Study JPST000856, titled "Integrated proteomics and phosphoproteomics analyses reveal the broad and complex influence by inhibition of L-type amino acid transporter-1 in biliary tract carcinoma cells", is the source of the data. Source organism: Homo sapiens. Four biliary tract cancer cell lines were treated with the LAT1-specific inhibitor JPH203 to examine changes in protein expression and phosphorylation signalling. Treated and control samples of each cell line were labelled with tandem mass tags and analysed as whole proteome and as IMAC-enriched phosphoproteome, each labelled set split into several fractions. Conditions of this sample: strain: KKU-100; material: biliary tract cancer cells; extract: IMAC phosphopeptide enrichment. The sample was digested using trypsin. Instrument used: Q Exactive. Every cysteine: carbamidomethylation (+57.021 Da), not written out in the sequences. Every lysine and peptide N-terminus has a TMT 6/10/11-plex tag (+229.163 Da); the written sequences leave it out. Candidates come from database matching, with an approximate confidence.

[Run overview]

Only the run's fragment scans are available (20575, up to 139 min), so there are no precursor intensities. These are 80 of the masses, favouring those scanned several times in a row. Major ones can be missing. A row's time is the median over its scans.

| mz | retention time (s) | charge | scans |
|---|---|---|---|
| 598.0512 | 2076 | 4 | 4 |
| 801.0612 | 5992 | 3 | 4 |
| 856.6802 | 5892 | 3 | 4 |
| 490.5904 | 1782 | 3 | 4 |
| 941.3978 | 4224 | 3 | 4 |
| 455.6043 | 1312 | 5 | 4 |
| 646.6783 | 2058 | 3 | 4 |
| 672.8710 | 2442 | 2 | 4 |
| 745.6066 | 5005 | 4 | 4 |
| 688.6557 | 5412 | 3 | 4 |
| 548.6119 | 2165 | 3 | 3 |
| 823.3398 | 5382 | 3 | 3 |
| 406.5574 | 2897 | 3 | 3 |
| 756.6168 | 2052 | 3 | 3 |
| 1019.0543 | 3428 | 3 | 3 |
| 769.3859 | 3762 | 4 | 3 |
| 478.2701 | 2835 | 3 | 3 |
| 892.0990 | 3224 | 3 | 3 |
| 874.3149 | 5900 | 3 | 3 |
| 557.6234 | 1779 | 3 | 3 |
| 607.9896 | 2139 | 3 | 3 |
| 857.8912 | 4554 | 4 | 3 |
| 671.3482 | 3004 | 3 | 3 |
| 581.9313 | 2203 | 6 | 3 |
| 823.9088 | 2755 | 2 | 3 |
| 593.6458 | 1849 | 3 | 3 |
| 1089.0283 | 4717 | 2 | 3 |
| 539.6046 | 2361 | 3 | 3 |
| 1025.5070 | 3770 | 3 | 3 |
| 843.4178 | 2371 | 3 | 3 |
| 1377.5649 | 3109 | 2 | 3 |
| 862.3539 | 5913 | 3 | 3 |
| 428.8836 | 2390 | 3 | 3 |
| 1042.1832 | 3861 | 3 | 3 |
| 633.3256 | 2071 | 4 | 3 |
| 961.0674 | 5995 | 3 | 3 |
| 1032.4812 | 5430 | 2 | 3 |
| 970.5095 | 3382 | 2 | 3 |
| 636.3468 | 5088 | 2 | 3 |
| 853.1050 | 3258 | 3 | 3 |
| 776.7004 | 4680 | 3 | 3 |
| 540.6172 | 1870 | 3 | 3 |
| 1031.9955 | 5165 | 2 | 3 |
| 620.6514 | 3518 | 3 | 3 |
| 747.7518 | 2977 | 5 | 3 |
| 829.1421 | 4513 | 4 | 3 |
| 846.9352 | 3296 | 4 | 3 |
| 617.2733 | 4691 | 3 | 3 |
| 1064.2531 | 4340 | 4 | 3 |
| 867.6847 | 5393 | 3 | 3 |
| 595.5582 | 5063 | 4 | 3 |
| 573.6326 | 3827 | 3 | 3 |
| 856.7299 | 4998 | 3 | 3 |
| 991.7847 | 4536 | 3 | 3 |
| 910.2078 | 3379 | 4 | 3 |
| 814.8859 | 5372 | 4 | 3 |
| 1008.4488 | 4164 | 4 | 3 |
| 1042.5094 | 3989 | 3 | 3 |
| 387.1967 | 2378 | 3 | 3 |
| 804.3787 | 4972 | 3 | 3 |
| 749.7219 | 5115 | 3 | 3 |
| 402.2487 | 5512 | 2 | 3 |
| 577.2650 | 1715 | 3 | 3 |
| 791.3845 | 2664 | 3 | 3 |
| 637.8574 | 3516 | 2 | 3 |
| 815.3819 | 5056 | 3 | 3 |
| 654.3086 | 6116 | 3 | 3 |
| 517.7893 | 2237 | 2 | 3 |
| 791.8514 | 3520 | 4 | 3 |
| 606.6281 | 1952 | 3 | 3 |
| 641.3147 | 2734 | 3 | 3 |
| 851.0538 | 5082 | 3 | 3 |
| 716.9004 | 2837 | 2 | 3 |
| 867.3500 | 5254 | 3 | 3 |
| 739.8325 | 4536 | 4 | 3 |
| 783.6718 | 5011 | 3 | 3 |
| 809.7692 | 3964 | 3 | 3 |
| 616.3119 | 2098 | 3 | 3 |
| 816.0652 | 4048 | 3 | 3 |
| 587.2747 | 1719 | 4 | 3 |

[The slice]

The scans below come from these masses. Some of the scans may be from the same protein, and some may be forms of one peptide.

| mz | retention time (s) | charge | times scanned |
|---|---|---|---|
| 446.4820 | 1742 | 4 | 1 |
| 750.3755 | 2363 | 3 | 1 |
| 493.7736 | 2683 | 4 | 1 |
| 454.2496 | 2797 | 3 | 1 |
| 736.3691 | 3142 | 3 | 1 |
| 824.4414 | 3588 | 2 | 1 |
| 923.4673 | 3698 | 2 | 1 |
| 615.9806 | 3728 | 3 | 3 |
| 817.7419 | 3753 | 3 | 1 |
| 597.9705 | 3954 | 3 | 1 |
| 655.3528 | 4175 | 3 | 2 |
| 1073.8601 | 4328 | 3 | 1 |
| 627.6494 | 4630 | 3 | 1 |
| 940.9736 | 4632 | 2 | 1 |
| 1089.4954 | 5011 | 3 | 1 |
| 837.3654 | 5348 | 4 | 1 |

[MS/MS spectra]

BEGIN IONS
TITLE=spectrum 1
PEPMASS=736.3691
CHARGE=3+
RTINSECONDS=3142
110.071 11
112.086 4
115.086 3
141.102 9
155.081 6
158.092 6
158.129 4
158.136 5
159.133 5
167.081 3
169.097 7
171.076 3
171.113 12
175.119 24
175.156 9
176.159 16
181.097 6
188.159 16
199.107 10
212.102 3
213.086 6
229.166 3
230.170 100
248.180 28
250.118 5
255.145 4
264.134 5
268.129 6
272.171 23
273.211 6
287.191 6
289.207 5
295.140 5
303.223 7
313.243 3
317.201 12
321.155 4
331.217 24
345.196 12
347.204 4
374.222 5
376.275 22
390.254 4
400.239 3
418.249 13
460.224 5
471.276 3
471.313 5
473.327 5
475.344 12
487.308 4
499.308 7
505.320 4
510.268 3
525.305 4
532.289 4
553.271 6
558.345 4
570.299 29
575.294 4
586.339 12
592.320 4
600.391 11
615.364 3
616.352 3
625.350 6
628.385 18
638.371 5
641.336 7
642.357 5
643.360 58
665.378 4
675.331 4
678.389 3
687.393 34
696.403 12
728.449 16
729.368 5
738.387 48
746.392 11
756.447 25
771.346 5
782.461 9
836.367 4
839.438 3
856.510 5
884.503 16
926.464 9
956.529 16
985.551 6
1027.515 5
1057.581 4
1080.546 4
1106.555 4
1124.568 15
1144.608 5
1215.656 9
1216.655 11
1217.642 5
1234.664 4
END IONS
Fragment ions: 175.12 = y1, 347.20 = y3, 836.37 = y8, 331.22 = b1, 499.31 = b3, 586.34 = b4, 643.36 = b5, 756.45 = b6, 884.50 = b7, 985.55 = b8, 158.09 = y1-17, 570.30 = y6-98, 641.34 = y7-98, 738.39 = y8-98, 839.44 = y9-98, 926.46 = y10-98, 1027.52 = y11-98, 1124.57 = y12-98, 625.35 = b5-18, 303.22 = a1, 471.31 = a3, 558.35 = a4, 615.36 = a5, 728.45 = a6, 856.51 = a7, 112.09 = immonium R-17, 230.17 = whole tag
Peptide: TPASGLQTPTSTPAPGS[Phospho]ATR
P(correct): 95%
Also possible: -
Source protein: Splicing factor ESS-2 homolog (ESS2, Q96DF8)

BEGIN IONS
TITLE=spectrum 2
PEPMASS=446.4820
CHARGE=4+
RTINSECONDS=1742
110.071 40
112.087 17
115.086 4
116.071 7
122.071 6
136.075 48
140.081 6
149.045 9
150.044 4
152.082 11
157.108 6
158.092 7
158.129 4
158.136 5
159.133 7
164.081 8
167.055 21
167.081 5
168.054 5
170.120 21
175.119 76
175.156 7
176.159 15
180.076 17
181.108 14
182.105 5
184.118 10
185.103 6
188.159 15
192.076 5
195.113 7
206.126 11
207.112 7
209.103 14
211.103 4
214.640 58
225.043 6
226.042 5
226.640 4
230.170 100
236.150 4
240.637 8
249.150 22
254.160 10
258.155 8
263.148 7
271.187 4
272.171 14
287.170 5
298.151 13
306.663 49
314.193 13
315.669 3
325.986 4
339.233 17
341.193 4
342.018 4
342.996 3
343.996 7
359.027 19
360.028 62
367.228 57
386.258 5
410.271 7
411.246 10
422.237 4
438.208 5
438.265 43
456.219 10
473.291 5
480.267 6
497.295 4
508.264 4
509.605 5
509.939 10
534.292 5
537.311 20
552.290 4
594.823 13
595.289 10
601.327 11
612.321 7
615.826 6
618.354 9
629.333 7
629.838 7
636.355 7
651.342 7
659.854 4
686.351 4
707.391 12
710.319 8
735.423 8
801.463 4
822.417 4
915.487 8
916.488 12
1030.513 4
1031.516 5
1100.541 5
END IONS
Fragment ions: 175.12 = y1, 214.64 = y3^2, 367.23 = b1, 184.12 = b1^2, 438.27 = b2, 601.33 = b3, 537.31 = b5^2, 594.82 = b6^2, 157.11 = y1-18, 158.09 = y1-17, 314.19 = y2-17, 411.25 = y3-17, 206.13 = y3-17^2, 497.30 = y4-98, 249.15 = y4-98^2, 612.32 = y5-98, 306.66 = y5-98^2, 659.85 = y9-98^2, 629.33 = b7-98^2, 339.23 = a1, 410.27 = a2, 254.16 = int. PR, 473.29 = int. KD, 636.36 = int. YKD, 707.39 = int. AYKD, 110.07 = immonium H, 112.09 = immonium R-17, 136.08 = immonium Y, 230.17 = whole tag, 629.84 = b7-98^2 iso1
Peptide: HAYKDDS[Phospho]PRR
P(correct): 99%
Also possible: -
Source protein: A-kinase anchor protein 17A (AKAP17A, Q02040)

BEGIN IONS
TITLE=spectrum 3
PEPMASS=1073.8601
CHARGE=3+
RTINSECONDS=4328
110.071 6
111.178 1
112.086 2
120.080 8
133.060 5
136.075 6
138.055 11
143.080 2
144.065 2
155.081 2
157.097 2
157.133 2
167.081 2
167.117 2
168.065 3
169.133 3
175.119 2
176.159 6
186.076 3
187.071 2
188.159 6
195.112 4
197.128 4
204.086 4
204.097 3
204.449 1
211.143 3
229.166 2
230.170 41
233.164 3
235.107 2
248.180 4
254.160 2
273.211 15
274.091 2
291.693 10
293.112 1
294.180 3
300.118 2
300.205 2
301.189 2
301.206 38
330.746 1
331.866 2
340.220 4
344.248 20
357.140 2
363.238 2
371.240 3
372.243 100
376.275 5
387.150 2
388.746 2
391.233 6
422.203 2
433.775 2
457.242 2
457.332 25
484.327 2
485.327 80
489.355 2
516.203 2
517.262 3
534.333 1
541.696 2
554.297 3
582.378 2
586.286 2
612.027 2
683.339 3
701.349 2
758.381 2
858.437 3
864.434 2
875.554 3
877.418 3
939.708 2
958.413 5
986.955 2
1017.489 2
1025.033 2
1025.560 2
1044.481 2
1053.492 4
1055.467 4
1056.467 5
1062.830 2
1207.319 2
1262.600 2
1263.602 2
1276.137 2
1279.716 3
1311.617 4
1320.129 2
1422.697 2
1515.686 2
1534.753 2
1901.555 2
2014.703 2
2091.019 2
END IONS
Fragment ions: 133.06 = y1, 204.10 = y2, 301.21 = b1, 372.24 = b2, 485.33 = b3, 582.38 = b4, 875.55 = b7, 187.07 = y2-17, 273.21 = a1, 344.25 = a2, 457.33 = a3, 155.08 = int. GP, 167.12 = int. PP-28, 169.13 = int. PV-28, 195.11 = int. PP, 197.13 = int. PV, 211.14 = int. IP, 254.16 = int. RP, 293.11 = int. YE, 294.18 = int. PPV, 387.15 = int. EEQ, 391.23 = int. PPPV, 457.24 = int. PPVY, 554.30 = int. PPPVY, 586.29 = int. PPVYE, 683.34 = int. PPPVYE, 112.09 = immonium R-17, 120.08 = immonium F, 136.08 = immonium Y, 230.17 = whole tag
Peptide: AAIPPPVYEEQDRPRSPTGPSNS[Phospho]FLAN
P(correct): 30%
Also possible: AAIPPPVYEEQDRPRSPTGPS[Phospho]NSFLAN, 25%; AAIPPPVYEEQDRPRS[Phospho]PTGPSNSFLAN, 20%; AAIPPPVYEEQDRPRSPT[Phospho]GPSNSFLAN, 10%
The doubt is over which residue is modified.
Source protein: Splicing factor 45 (RBM17, Q96I25), if the peptide is right

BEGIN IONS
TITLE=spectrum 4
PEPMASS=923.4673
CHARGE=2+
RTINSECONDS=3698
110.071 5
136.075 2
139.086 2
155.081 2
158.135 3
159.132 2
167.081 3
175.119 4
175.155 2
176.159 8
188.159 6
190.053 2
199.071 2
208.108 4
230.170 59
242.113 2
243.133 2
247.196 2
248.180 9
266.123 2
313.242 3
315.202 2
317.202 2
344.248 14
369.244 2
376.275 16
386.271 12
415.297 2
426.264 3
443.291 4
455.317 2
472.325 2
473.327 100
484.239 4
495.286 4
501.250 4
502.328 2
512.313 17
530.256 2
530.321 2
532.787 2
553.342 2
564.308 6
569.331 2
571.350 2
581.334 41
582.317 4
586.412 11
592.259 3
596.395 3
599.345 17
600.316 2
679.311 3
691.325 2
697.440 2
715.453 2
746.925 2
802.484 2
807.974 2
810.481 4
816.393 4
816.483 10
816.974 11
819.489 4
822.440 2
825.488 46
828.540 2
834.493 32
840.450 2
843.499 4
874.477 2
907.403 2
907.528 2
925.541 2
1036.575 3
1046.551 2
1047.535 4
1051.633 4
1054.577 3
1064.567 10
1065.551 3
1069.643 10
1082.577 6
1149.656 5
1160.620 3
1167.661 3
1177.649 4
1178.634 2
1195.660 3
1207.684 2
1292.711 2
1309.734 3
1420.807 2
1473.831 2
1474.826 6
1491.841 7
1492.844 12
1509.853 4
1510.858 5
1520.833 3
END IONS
Fragment ions: 376.28 = y1, 473.33 = y2, 586.41 = y3, 715.45 = y4, 828.54 = y5, 386.27 = b1, 443.29 = b2, 530.32 = b3, 455.32 = y2-18, 697.44 = y4-18, 1051.63 = y8-98, 426.26 = b2-17, 512.31 = b3-18, 599.35 = b4-98, 679.31 = b4-18, 415.30 = a2, 502.33 = a3, 874.48 = precursor-98^2, 230.17 = whole tag
Peptide: RGSS[Phospho]PGS[Phospho]LEIPK
P(correct): 80%
Also possible: RGS[Phospho]S[Phospho]PGSLEIPK, 10%; RGS[Phospho]SPGS[Phospho]LEIPK, 5%
The doubt is over which residue is modified.
Source protein: Ral GTPase-activating protein subunit alpha-1 (RALGAPA1, Q6GYQ0)

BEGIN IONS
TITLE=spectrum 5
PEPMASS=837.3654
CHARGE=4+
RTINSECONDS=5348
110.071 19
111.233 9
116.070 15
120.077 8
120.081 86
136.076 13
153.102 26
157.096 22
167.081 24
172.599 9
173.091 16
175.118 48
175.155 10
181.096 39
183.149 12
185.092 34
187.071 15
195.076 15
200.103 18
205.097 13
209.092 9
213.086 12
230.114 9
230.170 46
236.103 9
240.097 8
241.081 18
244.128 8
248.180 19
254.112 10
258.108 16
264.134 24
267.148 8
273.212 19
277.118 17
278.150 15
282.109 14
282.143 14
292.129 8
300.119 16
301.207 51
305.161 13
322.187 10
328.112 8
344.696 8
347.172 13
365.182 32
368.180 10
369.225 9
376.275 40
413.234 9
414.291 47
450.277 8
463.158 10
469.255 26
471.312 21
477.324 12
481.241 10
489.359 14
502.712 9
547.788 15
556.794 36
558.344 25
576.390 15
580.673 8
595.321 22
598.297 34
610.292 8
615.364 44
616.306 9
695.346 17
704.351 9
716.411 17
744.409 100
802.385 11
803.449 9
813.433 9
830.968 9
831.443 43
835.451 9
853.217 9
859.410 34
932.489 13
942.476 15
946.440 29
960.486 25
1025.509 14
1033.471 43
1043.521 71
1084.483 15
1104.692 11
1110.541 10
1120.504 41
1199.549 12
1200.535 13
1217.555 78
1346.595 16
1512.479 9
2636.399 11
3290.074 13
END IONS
Fragment ions: 175.12 = y1, 322.19 = y2, 469.26 = y3, 598.30 = y4, 802.39 = y6, 859.41 = y7, 946.44 = y8, 1033.47 = y9, 1120.50 = y10, 1217.56 = y11, 1346.60 = y12, 301.21 = b1, 414.29 = b2, 471.31 = b3, 558.34 = b4, 615.36 = b5, 744.41 = b6, 831.44 = b7, 960.49 = b8, 305.16 = y2-17, 1199.55 = y11-18, 1200.54 = y11-17, 813.43 = b7-18, 942.48 = b8-18, 1043.52 = b9-98, 273.21 = a1, 716.41 = a6, 803.45 = a7, 932.49 = a8, 157.10 = int. PS-28, 167.08 = int. PS-18, 173.09 = int. TA, 185.09 = int. PS, 187.07 = int. GE, 200.10 = int. AQ, 205.10 = int. GF, 230.11 = int. QE-28, 240.10 = int. QE-18, 258.11 = int. QE, 264.13 = int. PPS-18, 277.12 = int. FE, 282.14 = int. PPS, 463.16 = int. T[Phospho]PPS, 120.08 = immonium F, 230.17 = whole tag
Peptide: AIGSGESET[Phospho]PPST[Phospho]PTAQEPSSSGGFEFFR
P(correct): 60%
Also possible: AIGSGESET[Phospho]PPS[Phospho]TPTAQEPSSSGGFEFFR, 20%; AIGSGESET[Phospho]PPSTPT[Phospho]AQEPSSSGGFEFFR, 15%
The doubt is over which residue is modified.
Source protein: Guanine nucleotide exchange factor subunit RIC1 (RIC1, Q4ADV7)

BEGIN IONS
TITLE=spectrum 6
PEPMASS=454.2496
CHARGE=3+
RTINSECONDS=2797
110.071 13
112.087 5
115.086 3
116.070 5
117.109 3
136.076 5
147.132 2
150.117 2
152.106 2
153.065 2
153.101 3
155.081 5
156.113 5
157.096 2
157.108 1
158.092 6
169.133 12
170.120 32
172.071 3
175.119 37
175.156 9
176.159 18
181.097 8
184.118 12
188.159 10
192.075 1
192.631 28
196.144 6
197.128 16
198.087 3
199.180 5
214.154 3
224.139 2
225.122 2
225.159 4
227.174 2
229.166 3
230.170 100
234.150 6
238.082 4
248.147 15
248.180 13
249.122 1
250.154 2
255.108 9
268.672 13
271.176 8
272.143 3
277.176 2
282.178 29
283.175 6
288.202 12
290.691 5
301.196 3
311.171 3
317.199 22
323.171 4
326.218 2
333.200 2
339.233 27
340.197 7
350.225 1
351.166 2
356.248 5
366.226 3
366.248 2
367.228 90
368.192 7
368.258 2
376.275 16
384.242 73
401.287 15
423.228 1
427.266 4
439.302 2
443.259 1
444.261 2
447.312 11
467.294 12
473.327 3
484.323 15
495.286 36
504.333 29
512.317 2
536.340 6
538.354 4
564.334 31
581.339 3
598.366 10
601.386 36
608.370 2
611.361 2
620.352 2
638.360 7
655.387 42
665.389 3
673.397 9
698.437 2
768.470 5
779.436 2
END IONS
Fragment ions: 175.12 = y1, 288.20 = y2, 401.29 = y3, 367.23 = b1, 184.12 = b1^2, 495.29 = b2, 248.15 = b2^2, 608.37 = b3, 665.39 = b4, 333.20 = b4^2, 779.44 = b5, 157.11 = y1-18, 158.09 = y1-17, 271.18 = y2-17, 192.63 = y3-17^2, 484.32 = y4-98, 598.37 = y5-98, 655.39 = y6-98, 768.47 = y7-98, 339.23 = a1, 467.29 = a2, 110.07 = immonium H, 112.09 = immonium R-17, 230.17 = whole tag
Peptide: HQIGNT[Phospho]LIR
P(correct): 99%
Also possible: -
Source protein: Phosphatase and actin regulator 4 (PHACTR4, Q8IZ21)

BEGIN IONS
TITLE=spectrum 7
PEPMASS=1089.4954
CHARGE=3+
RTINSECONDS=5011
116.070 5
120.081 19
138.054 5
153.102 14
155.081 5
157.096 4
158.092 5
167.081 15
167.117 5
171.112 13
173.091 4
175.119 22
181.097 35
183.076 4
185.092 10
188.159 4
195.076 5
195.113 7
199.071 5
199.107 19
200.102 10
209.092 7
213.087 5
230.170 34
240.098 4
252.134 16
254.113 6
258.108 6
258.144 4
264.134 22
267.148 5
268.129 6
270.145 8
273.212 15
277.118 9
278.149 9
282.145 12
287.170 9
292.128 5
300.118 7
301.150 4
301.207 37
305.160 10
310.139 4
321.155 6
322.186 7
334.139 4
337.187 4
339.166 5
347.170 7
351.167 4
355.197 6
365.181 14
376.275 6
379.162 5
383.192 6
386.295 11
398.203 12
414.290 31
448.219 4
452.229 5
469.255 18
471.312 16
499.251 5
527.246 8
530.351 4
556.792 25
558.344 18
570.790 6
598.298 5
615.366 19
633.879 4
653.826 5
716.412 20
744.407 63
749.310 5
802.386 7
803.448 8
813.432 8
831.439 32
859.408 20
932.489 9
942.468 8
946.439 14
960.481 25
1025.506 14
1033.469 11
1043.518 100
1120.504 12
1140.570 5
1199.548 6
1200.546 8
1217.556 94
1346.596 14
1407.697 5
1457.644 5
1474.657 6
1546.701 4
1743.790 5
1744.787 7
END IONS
Fragment ions: 175.12 = y1, 322.19 = y2, 469.26 = y3, 598.30 = y4, 802.39 = y6, 859.41 = y7, 946.44 = y8, 1033.47 = y9, 1120.50 = y10, 1217.56 = y11, 1346.60 = y12, 1474.66 = y13, 1743.79 = y16, 301.21 = b1, 414.29 = b2, 471.31 = b3, 558.34 = b4, 615.37 = b5, 744.41 = b6, 831.44 = b7, 960.48 = b8, 158.09 = y1-17, 305.16 = y2-17, 452.23 = y3-17, 1199.55 = y11-18, 813.43 = b7-18, 942.47 = b8-18, 1043.52 = b9-98, 1140.57 = b10-98, 273.21 = a1, 386.30 = a2, 530.35 = a4, 716.41 = a6, 803.45 = a7, 932.49 = a8, 155.08 = int. TA-18, 157.10 = int. PS-28, 167.08 = int. PS-18, 167.12 = int. PP-28, 171.11 = int. IG, 173.09 = int. TA, 181.10 = int. TP-18, 185.09 = int. PS, 195.11 = int. PP, 199.11 = int. TP, 200.10 = int. AQ, 240.10 = int. QE-18, 252.13 = int. PTA-18, 258.11 = int. QE, 258.14 = int. IGS, 264.13 = int. PPS-18, 270.15 = int. PTA, 277.12 = int. FE, 282.15 = int. PPS, 301.15 = int. TAQ, 334.14 = int. GFE, 383.19 = int. PPST, 398.20 = int. PTAQ, 527.25 = int. PTAQE, 120.08 = immonium F, 230.17 = whole tag, 1200.55 = y11-18 iso1, 1744.79 = y16 iso1
Peptide: AIGSGESET[Phospho]PPSTPTAQEPSSSGGFEFFR
P(correct): 95%
Also possible: -
Source protein: Guanine nucleotide exchange factor subunit RIC1 (RIC1, Q4ADV7)

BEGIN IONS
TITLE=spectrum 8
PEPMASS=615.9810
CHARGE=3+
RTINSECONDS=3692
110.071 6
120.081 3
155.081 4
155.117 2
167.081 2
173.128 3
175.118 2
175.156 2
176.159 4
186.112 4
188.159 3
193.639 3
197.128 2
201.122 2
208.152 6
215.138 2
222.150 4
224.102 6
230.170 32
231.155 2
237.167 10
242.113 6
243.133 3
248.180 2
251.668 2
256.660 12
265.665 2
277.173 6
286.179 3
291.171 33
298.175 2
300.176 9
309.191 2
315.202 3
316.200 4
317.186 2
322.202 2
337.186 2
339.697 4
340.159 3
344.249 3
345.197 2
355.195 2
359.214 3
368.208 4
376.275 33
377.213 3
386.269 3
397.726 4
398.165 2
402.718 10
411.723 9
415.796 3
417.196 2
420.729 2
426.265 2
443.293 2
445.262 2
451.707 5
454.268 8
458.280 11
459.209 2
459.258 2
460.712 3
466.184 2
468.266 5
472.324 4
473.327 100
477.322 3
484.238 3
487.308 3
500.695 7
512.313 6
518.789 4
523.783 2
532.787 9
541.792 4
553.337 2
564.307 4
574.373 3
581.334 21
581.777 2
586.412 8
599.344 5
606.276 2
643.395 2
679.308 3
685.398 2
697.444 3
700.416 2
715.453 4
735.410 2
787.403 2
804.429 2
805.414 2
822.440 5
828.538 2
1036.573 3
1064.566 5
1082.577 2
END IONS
Fragment ions: 376.28 = y1, 473.33 = y2, 237.17 = y2^2, 586.41 = y3, 715.45 = y4, 828.54 = y5, 386.27 = b1, 193.64 = b1^2, 443.29 = b2, 222.15 = b2^2, 466.18 = b6^2, 697.44 = y4-18, 426.27 = b2-17, 512.31 = b3-98, 256.66 = b3-98^2, 679.31 = b4-98, 340.16 = b4-98^2, 417.20 = b6-98^2, 460.71 = b7-98^2, 500.70 = b7-18^2, 581.78 = b9-98^2, 224.10 = int. PGS-18, 242.11 = int. PGS, 355.20 = int. PGSL, 484.24 = int. PGSLE, 230.17 = whole tag
Peptide: RGS[Phospho]S[Phospho]PGSLEIPK
P(correct): 45%
Also possible: RGS[Phospho]SPGS[Phospho]LEIPK, 30%; RGSS[Phospho]PGS[Phospho]LEIPK, 20%
The doubt is over which residue is modified.
Source protein: Ral GTPase-activating protein subunit alpha-1 (RALGAPA1, Q6GYQ0)

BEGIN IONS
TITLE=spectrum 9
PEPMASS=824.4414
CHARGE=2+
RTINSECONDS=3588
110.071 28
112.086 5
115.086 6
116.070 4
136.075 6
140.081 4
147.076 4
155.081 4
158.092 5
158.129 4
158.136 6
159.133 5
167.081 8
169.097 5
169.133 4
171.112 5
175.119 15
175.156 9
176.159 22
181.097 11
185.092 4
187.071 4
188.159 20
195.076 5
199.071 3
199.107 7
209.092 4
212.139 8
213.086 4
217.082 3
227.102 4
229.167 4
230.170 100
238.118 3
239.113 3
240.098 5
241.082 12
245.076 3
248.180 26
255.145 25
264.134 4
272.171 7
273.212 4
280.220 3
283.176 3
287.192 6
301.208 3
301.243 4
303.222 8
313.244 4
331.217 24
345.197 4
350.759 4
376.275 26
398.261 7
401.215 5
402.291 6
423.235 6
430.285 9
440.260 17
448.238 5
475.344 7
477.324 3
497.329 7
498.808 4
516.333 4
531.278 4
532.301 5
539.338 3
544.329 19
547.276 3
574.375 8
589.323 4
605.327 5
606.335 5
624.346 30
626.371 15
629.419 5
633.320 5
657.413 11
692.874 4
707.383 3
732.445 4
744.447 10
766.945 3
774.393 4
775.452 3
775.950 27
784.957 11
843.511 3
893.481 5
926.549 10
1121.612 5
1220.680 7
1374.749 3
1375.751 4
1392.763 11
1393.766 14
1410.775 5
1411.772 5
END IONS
Fragment ions: 175.12 = y1, 272.17 = y2, 440.26 = y4, 624.35 = y6, 331.22 = b1, 430.29 = b2, 544.33 = b3, 657.41 = b4, 744.45 = b5, 843.51 = b6, 158.09 = y1-17, 255.15 = y2-17, 423.24 = y4-17, 606.34 = y6-18, 707.38 = y7-98, 893.48 = y9-98, 926.55 = b7-98, 303.22 = a1, 402.29 = a2, 516.33 = a3, 629.42 = a4, 775.45 = precursor-98^2, 112.09 = immonium R-17, 230.17 = whole tag
Peptide: TVNLSVT[Phospho]PSPAPR
P(correct): 90%
Also possible: -
Source protein: Phosphatase and actin regulator 4 (PHACTR4, Q8IZ21)

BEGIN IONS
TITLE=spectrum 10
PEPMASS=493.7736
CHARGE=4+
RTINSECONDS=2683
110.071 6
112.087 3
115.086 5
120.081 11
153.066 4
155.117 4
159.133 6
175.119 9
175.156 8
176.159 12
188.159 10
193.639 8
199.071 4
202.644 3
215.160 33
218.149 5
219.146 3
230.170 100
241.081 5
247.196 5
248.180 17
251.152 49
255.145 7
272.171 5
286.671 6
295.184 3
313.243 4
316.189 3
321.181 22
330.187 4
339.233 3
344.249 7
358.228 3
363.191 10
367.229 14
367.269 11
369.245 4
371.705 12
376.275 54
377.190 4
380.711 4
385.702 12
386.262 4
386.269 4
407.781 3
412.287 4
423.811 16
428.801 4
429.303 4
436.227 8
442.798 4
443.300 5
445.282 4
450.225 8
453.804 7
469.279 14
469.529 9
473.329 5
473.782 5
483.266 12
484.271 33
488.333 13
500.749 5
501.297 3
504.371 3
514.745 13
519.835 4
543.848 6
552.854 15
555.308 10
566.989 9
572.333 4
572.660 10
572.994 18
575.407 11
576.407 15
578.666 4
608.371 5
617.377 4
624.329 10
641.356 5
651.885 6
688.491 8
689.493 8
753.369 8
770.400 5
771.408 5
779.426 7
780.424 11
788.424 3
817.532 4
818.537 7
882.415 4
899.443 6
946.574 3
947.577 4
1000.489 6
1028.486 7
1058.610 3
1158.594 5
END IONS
Fragment ions: 376.28 = y1, 367.27 = y2^2, 423.81 = y3^2, 488.33 = y4^2, 552.85 = y5^2, 617.38 = y6^2, 386.27 = b1, 193.64 = b1^2, 501.30 = b2, 251.15 = b2^2, 572.33 = b3, 286.67 = b3^2, 543.85 = y5-18^2, 608.37 = y6-18^2, 651.89 = y7-98^2, 484.27 = b2-17, 555.31 = b3-17, 641.36 = b4-98, 321.18 = b4-98^2, 770.40 = b5-98, 385.70 = b5-98^2, 899.44 = b6-98, 450.23 = b6-98^2, 1028.49 = b7-98, 514.75 = b7-98^2, 469.28 = precursor-98^4, 112.09 = immonium R-17, 230.17 = whole tag, 469.53 = precursor-98^4 iso1
Peptide: RDAS[Phospho]EEELKK
P(correct): 99%
Also possible: -
Source protein: DnaJ homolog subfamily C member 21 (DNAJC21, Q5F1R6)

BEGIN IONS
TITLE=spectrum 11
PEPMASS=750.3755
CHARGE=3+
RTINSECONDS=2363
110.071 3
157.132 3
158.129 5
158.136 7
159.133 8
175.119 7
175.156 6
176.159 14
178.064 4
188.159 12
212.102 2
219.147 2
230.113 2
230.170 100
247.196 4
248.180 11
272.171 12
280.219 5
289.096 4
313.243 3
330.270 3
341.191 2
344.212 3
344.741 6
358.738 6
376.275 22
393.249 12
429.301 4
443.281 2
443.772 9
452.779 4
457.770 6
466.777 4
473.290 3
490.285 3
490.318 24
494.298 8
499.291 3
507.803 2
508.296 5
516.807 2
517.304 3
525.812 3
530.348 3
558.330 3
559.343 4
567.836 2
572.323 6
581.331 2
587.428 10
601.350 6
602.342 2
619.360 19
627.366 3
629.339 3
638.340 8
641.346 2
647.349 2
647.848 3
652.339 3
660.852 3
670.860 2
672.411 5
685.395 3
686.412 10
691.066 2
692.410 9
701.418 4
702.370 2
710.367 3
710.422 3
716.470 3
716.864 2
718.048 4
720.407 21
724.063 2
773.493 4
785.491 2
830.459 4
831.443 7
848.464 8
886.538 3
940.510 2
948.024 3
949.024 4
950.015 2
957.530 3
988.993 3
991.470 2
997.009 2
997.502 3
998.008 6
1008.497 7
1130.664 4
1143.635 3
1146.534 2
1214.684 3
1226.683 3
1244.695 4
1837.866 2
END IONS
Fragment ions: 376.28 = y1, 490.32 = y2, 619.36 = y3, 720.41 = y4, 848.46 = y5, 1008.50 = y6, 587.43 = b1, 716.47 = b2, 358.74 = b2^2, 473.29 = y2-17, 601.35 = y3-18, 830.46 = y5-18, 831.44 = y5-17, 991.47 = y6-17, 785.49 = b3-98, 393.25 = b3-98^2, 457.77 = b4-98^2, 508.30 = b5-98^2, 1143.64 = b6-98, 572.32 = b6-98^2, 652.34 = b7-98^2, 230.17 = whole tag
Peptide: KES[Phospho]ETQCQTENK
P(correct): 98%
Also possible: -
Source protein: Eukaryotic translation initiation factor 2-alpha kinase 3 (EIF2AK3, Q9NZJ5)

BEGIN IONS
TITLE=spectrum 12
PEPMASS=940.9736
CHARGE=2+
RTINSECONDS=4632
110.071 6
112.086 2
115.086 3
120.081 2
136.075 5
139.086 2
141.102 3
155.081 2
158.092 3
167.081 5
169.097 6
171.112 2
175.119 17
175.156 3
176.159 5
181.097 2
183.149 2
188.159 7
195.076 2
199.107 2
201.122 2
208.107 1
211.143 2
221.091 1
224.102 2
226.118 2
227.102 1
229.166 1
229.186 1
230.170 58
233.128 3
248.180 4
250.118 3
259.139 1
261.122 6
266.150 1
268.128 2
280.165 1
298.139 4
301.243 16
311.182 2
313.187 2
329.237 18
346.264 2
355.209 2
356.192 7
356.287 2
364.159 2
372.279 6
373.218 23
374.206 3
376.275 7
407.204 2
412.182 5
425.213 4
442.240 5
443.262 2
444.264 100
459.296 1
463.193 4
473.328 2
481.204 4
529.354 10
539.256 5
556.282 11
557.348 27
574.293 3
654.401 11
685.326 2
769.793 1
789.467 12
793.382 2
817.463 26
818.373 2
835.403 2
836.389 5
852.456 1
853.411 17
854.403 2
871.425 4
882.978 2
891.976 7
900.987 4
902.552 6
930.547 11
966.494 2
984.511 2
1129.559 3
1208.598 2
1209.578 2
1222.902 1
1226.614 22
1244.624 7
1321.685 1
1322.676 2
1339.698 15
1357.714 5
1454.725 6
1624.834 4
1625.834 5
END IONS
Fragment ions: 175.12 = y1, 373.22 = y3, 329.24 = b1, 444.26 = b2, 557.35 = b3, 654.40 = b4, 817.46 = b5, 930.55 = b6, 158.09 = y1-17, 259.14 = y2-17, 355.21 = y3-18, 356.19 = y3-17, 442.24 = y4-98, 556.28 = y5-98, 685.33 = y6-98, 853.41 = y8-98, 966.49 = y9-98, 1129.56 = y10-98, 1226.61 = y11-98, 1339.70 = y12-98, 1454.73 = y13-98, 301.24 = a1, 529.35 = a3, 789.47 = a5, 902.55 = a6, 891.98 = precursor-98^2, 141.10 = int. PA-28, 169.10 = int. PA, 171.11 = int. PT-28, 181.10 = int. PT-18, 183.15 = int. LP-28, 199.11 = int. PT, 211.14 = int. LP, 233.13 = int. PY-28, 261.12 = int. PY, 298.14 = int. PAE, 374.21 = int. LPY, 412.18 = int. PAEN, 112.09 = immonium R-17, 136.08 = immonium Y, 230.17 = whole tag
Peptide: VDLPYIPAENS[Phospho]PTR
P(correct): 99%
Also possible: -
Source protein: ATP-dependent RNA helicase DDX42 (DDX42, Q86XP3)

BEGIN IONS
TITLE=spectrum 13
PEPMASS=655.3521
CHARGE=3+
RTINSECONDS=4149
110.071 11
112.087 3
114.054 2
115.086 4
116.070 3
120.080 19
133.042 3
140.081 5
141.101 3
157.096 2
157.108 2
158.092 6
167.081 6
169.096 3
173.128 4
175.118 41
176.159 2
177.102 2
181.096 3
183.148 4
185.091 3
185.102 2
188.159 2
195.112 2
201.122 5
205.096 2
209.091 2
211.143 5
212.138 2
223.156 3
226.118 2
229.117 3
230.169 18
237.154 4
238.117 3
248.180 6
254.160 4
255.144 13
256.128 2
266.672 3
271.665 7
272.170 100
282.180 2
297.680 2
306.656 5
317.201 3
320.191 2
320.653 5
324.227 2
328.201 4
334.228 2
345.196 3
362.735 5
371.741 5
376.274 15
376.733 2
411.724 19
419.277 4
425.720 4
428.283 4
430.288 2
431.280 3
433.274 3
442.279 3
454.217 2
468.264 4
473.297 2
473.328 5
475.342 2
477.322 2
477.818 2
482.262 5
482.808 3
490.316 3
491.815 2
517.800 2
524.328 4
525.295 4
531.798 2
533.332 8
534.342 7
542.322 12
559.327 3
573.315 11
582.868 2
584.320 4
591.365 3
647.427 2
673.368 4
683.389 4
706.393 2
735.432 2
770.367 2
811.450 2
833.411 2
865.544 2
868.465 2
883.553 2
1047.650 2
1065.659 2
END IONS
Fragment ions: 175.12 = y1, 272.17 = y2, 317.20 = b1, 473.30 = b2, 237.15 = b2^2, 320.65 = b3^2, 425.72 = b5^2, 482.26 = b6^2, 531.80 = b7^2, 157.11 = y1-18, 158.09 = y1-17, 254.16 = y2-18, 255.14 = y2-17, 542.32 = b3-98, 271.67 = b3-98^2, 320.19 = b4-98^2, 833.41 = b5-17, 376.73 = b5-98^2, 865.54 = b6-98, 433.27 = b6-98^2, 482.81 = b7-98^2, 1065.66 = b8-98, 533.33 = b8-98^2, 573.32 = b8-18^2, 582.87 = b9-98^2, 173.13 = int. VT-28, 183.15 = int. PL-28, 201.12 = int. VT, 211.14 = int. PL, 229.12 = int. VE, 324.23 = int. PLL, 112.09 = immonium R-17, 230.17 = whole tag
Peptide: SRS[Phospho]PLLVTVVESDPR
P(correct): 45%
Also possible: -
Source protein: Protein TASOR 2 (TASOR2, Q5VWN6), if the peptide is right

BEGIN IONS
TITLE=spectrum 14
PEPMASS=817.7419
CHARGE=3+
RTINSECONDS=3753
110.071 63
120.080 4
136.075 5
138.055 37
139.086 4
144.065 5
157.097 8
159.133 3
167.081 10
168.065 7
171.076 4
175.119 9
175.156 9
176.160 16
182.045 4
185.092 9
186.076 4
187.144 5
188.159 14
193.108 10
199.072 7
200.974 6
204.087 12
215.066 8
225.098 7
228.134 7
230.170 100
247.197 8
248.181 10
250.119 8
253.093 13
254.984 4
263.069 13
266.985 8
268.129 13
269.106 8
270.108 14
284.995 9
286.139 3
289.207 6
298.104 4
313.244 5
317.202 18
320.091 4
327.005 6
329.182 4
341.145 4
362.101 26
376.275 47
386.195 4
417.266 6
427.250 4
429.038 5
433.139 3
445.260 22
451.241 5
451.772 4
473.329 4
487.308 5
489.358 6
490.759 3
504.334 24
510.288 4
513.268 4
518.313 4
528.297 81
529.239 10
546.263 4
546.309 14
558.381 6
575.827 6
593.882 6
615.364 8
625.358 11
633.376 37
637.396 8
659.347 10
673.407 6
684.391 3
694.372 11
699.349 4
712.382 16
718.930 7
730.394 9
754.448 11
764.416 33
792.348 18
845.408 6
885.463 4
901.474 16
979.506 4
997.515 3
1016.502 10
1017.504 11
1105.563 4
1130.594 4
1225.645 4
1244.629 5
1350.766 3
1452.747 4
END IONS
Fragment ions: 376.28 = y1, 504.33 = y2, 633.38 = y3, 764.42 = y4, 901.47 = y5, 451.24 = y5^2, 1016.50 = y6, 317.20 = b1, 445.26 = b2, 546.31 = b3, 487.31 = y2-17, 615.36 = y3-18, 427.25 = b2-18, 528.30 = b3-18, 712.38 = b5-98, 792.35 = b5-18, 997.52 = b8-98, 1452.75 = b12-98, 289.21 = a1, 417.27 = a2, 518.31 = a3, 157.10 = int. PS-28, 167.08 = int. PS-18, 185.09 = int. PS, 225.10 = int. DH-28, 228.13 = int. LN, 253.09 = int. DH, 268.13 = int. PST-18, 269.11 = int. HM, 286.14 = int. PST, 329.18 = int. TLN, 513.27 = int. PSTLN, 110.07 = immonium H, 230.17 = whole tag, 1017.50 = y6 iso1
Peptide: SQTPS[Phospho]PSTLNIDHMEQK
P(correct): 35%
Also possible: SQTPSPS[Phospho]TLNIDHMEQK, 30%; SQTPSPST[Phospho]LNIDHMEQK, 20%; SQT[Phospho]PSPSTLNIDHMEQK, 10%
The doubt is over which residue is modified.
Source protein: Ral GTPase-activating protein subunit alpha-1 (RALGAPA1, Q6GYQ0)

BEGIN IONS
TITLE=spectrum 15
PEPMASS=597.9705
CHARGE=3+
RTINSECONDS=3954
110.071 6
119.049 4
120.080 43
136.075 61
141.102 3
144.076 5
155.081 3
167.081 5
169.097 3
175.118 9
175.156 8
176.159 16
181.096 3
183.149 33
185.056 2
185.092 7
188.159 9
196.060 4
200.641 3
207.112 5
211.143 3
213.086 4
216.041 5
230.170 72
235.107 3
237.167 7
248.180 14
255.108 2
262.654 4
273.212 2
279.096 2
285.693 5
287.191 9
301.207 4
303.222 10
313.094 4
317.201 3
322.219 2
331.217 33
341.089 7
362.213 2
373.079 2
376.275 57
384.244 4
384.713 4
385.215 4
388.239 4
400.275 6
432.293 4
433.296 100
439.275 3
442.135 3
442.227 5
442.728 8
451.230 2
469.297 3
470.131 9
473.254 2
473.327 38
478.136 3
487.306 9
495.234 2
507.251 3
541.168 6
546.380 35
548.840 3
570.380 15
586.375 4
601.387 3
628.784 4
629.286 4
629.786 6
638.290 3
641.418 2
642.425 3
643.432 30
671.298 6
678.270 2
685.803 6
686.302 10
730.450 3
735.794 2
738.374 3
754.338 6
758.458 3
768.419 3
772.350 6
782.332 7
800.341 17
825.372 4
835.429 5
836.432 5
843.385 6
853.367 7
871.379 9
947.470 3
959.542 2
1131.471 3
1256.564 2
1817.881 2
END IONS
Fragment ions: 376.28 = y1, 433.30 = y2, 546.38 = y3, 643.43 = y4, 322.22 = y4^2, 758.46 = y5, 331.22 = b1, 671.30 = b3, 800.34 = b4, 871.38 = b5, 782.33 = b4-18, 853.37 = b5-18, 303.22 = a1, 400.28 = a2, 772.35 = a4, 843.39 = a5, 183.15 = int. PI-28, 185.09 = int. DP-28, 207.11 = int. AY-28, 211.14 = int. PI, 213.09 = int. DP, 235.11 = int. AY, 279.10 = int. YD, 313.09 = int. PY[Phospho]-28, 341.09 = int. PY[Phospho], 373.08 = int. Y[Phospho]E, 470.13 = int. PY[Phospho]E, 541.17 = int. PY[Phospho]EA, 136.08 = immonium Y, 216.04 = immonium Y(ph), 230.17 = whole tag
Peptide: TPY[Phospho]EAYDPIGK
P(correct): 99%
Also possible: -
Source protein: Kin of IRRE-like protein 1 (KIRREL1, Q96J84)

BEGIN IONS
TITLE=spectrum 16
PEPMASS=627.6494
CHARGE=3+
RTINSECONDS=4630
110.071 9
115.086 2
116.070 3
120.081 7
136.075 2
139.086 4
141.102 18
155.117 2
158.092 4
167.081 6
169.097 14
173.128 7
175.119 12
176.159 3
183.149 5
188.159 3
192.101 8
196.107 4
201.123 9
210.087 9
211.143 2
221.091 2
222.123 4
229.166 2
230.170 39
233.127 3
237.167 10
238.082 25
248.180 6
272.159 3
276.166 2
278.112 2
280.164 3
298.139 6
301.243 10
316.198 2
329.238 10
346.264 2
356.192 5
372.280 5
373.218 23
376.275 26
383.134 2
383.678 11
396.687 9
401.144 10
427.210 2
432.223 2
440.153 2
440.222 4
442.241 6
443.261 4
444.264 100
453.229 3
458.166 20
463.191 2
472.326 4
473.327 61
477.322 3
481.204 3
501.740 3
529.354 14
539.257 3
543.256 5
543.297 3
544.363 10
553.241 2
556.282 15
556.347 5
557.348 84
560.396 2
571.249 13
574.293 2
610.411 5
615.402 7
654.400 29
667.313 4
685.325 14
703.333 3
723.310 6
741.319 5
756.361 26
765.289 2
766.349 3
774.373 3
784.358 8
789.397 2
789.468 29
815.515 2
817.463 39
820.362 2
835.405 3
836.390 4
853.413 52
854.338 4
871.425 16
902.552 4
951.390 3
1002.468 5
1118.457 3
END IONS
The same neutral mass as scan 12, in a different charge state and at about the same time. The peaks in common include that scan's b1, b2, b3, b4, b5, y1 and y3.
Fragment ions: 175.12 = y1, 276.17 = y2, 373.22 = y3, 854.34 = y7, 951.39 = y8, 329.24 = b1, 444.26 = b2, 557.35 = b3, 654.40 = b4, 817.46 = b5, 158.09 = y1-17, 356.19 = y3-17, 442.24 = y4-98, 556.28 = y5-98, 685.33 = y6-98, 765.29 = y6-18, 756.36 = y7-98, 853.41 = y8-98, 427.21 = y8-98^2, 301.24 = a1, 529.35 = a3, 789.47 = a5, 141.10 = int. PA-28, 169.10 = int. PA, 183.15 = int. LP-28, 211.14 = int. LP, 298.14 = int. PAE, 136.08 = immonium Y, 230.17 = whole tag
Peptide: VDLPYIPAENS[Phospho]PTR
P(correct): 99%
Also possible: -
Source protein: ATP-dependent RNA helicase DDX42 (DDX42, Q86XP3)

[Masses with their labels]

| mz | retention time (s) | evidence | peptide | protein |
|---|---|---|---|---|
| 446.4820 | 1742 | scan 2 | HAYKDDS[Phospho]PRR | AKAP17A |
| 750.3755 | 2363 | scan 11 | KES[Phospho]ETQCQTENK | EIF2AK3 |
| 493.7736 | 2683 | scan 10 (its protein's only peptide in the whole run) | RDAS[Phospho]EEELKK | DNAJC21 (rests on one peptide) |
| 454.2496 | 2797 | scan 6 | HQIGNT[Phospho]LIR | PHACTR4 |
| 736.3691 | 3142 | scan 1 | TPASGLQTPTSTPAPGS[Phospho]ATR | ESS2 |
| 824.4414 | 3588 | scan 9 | TVNLSVT[Phospho]PSPAPR | PHACTR4 |
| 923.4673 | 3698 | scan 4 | RGSS[Phospho]PGS[Phospho]LEIPK (site uncertain) | RALGAPA1 |
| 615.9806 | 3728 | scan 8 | RGS[Phospho]S[Phospho]PGSLEIPK (site uncertain) | RALGAPA1 |
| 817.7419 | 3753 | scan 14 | SQTPS[Phospho]PSTLNIDHMEQK (site uncertain) | RALGAPA1 |
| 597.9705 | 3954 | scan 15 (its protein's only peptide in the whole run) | TPY[Phospho]EAYDPIGK | KIRREL1 (rests on one peptide) |
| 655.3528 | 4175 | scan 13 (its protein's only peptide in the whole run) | SRS[Phospho]PLLVTVVESDPR (only a guess) | TASOR2, if the peptide is right (rests on one peptide) |
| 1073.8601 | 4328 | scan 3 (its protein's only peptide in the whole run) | AAIPPPVYEEQDRPRSPTGPSNS[Phospho]FLAN (only a guess) | RBM17, if the peptide is right (rests on one peptide) |
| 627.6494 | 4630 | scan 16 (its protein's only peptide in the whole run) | VDLPYIPAENS[Phospho]PTR | DDX42 (rests on one peptide) |
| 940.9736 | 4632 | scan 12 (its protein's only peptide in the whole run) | VDLPYIPAENS[Phospho]PTR | DDX42 (rests on one peptide) |
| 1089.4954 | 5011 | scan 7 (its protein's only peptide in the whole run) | AIGSGESET[Phospho]PPSTPTAQEPSSSGGFEFFR | RIC1 (rests on one peptide) |
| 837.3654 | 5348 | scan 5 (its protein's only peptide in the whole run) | AIGSGESET[Phospho]PPST[Phospho]PTAQEPSSSGGFEFFR (site uncertain) | RIC1 (rests on one peptide) |

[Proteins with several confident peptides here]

- Scans 4, 8 and 14: 2 peptides of Ral GTPase-activating protein subunit alpha-1 (RALGAPA1, Q6GYQ0). These scans cover residues 858-869 and 1000-1016 of its 2036 residues.
- Scans 6 and 9: 2 peptides of Phosphatase and actin regulator 4 (PHACTR4, Q8IZ21). These scans cover residues 220-232 and 579-587 of its 702 residues.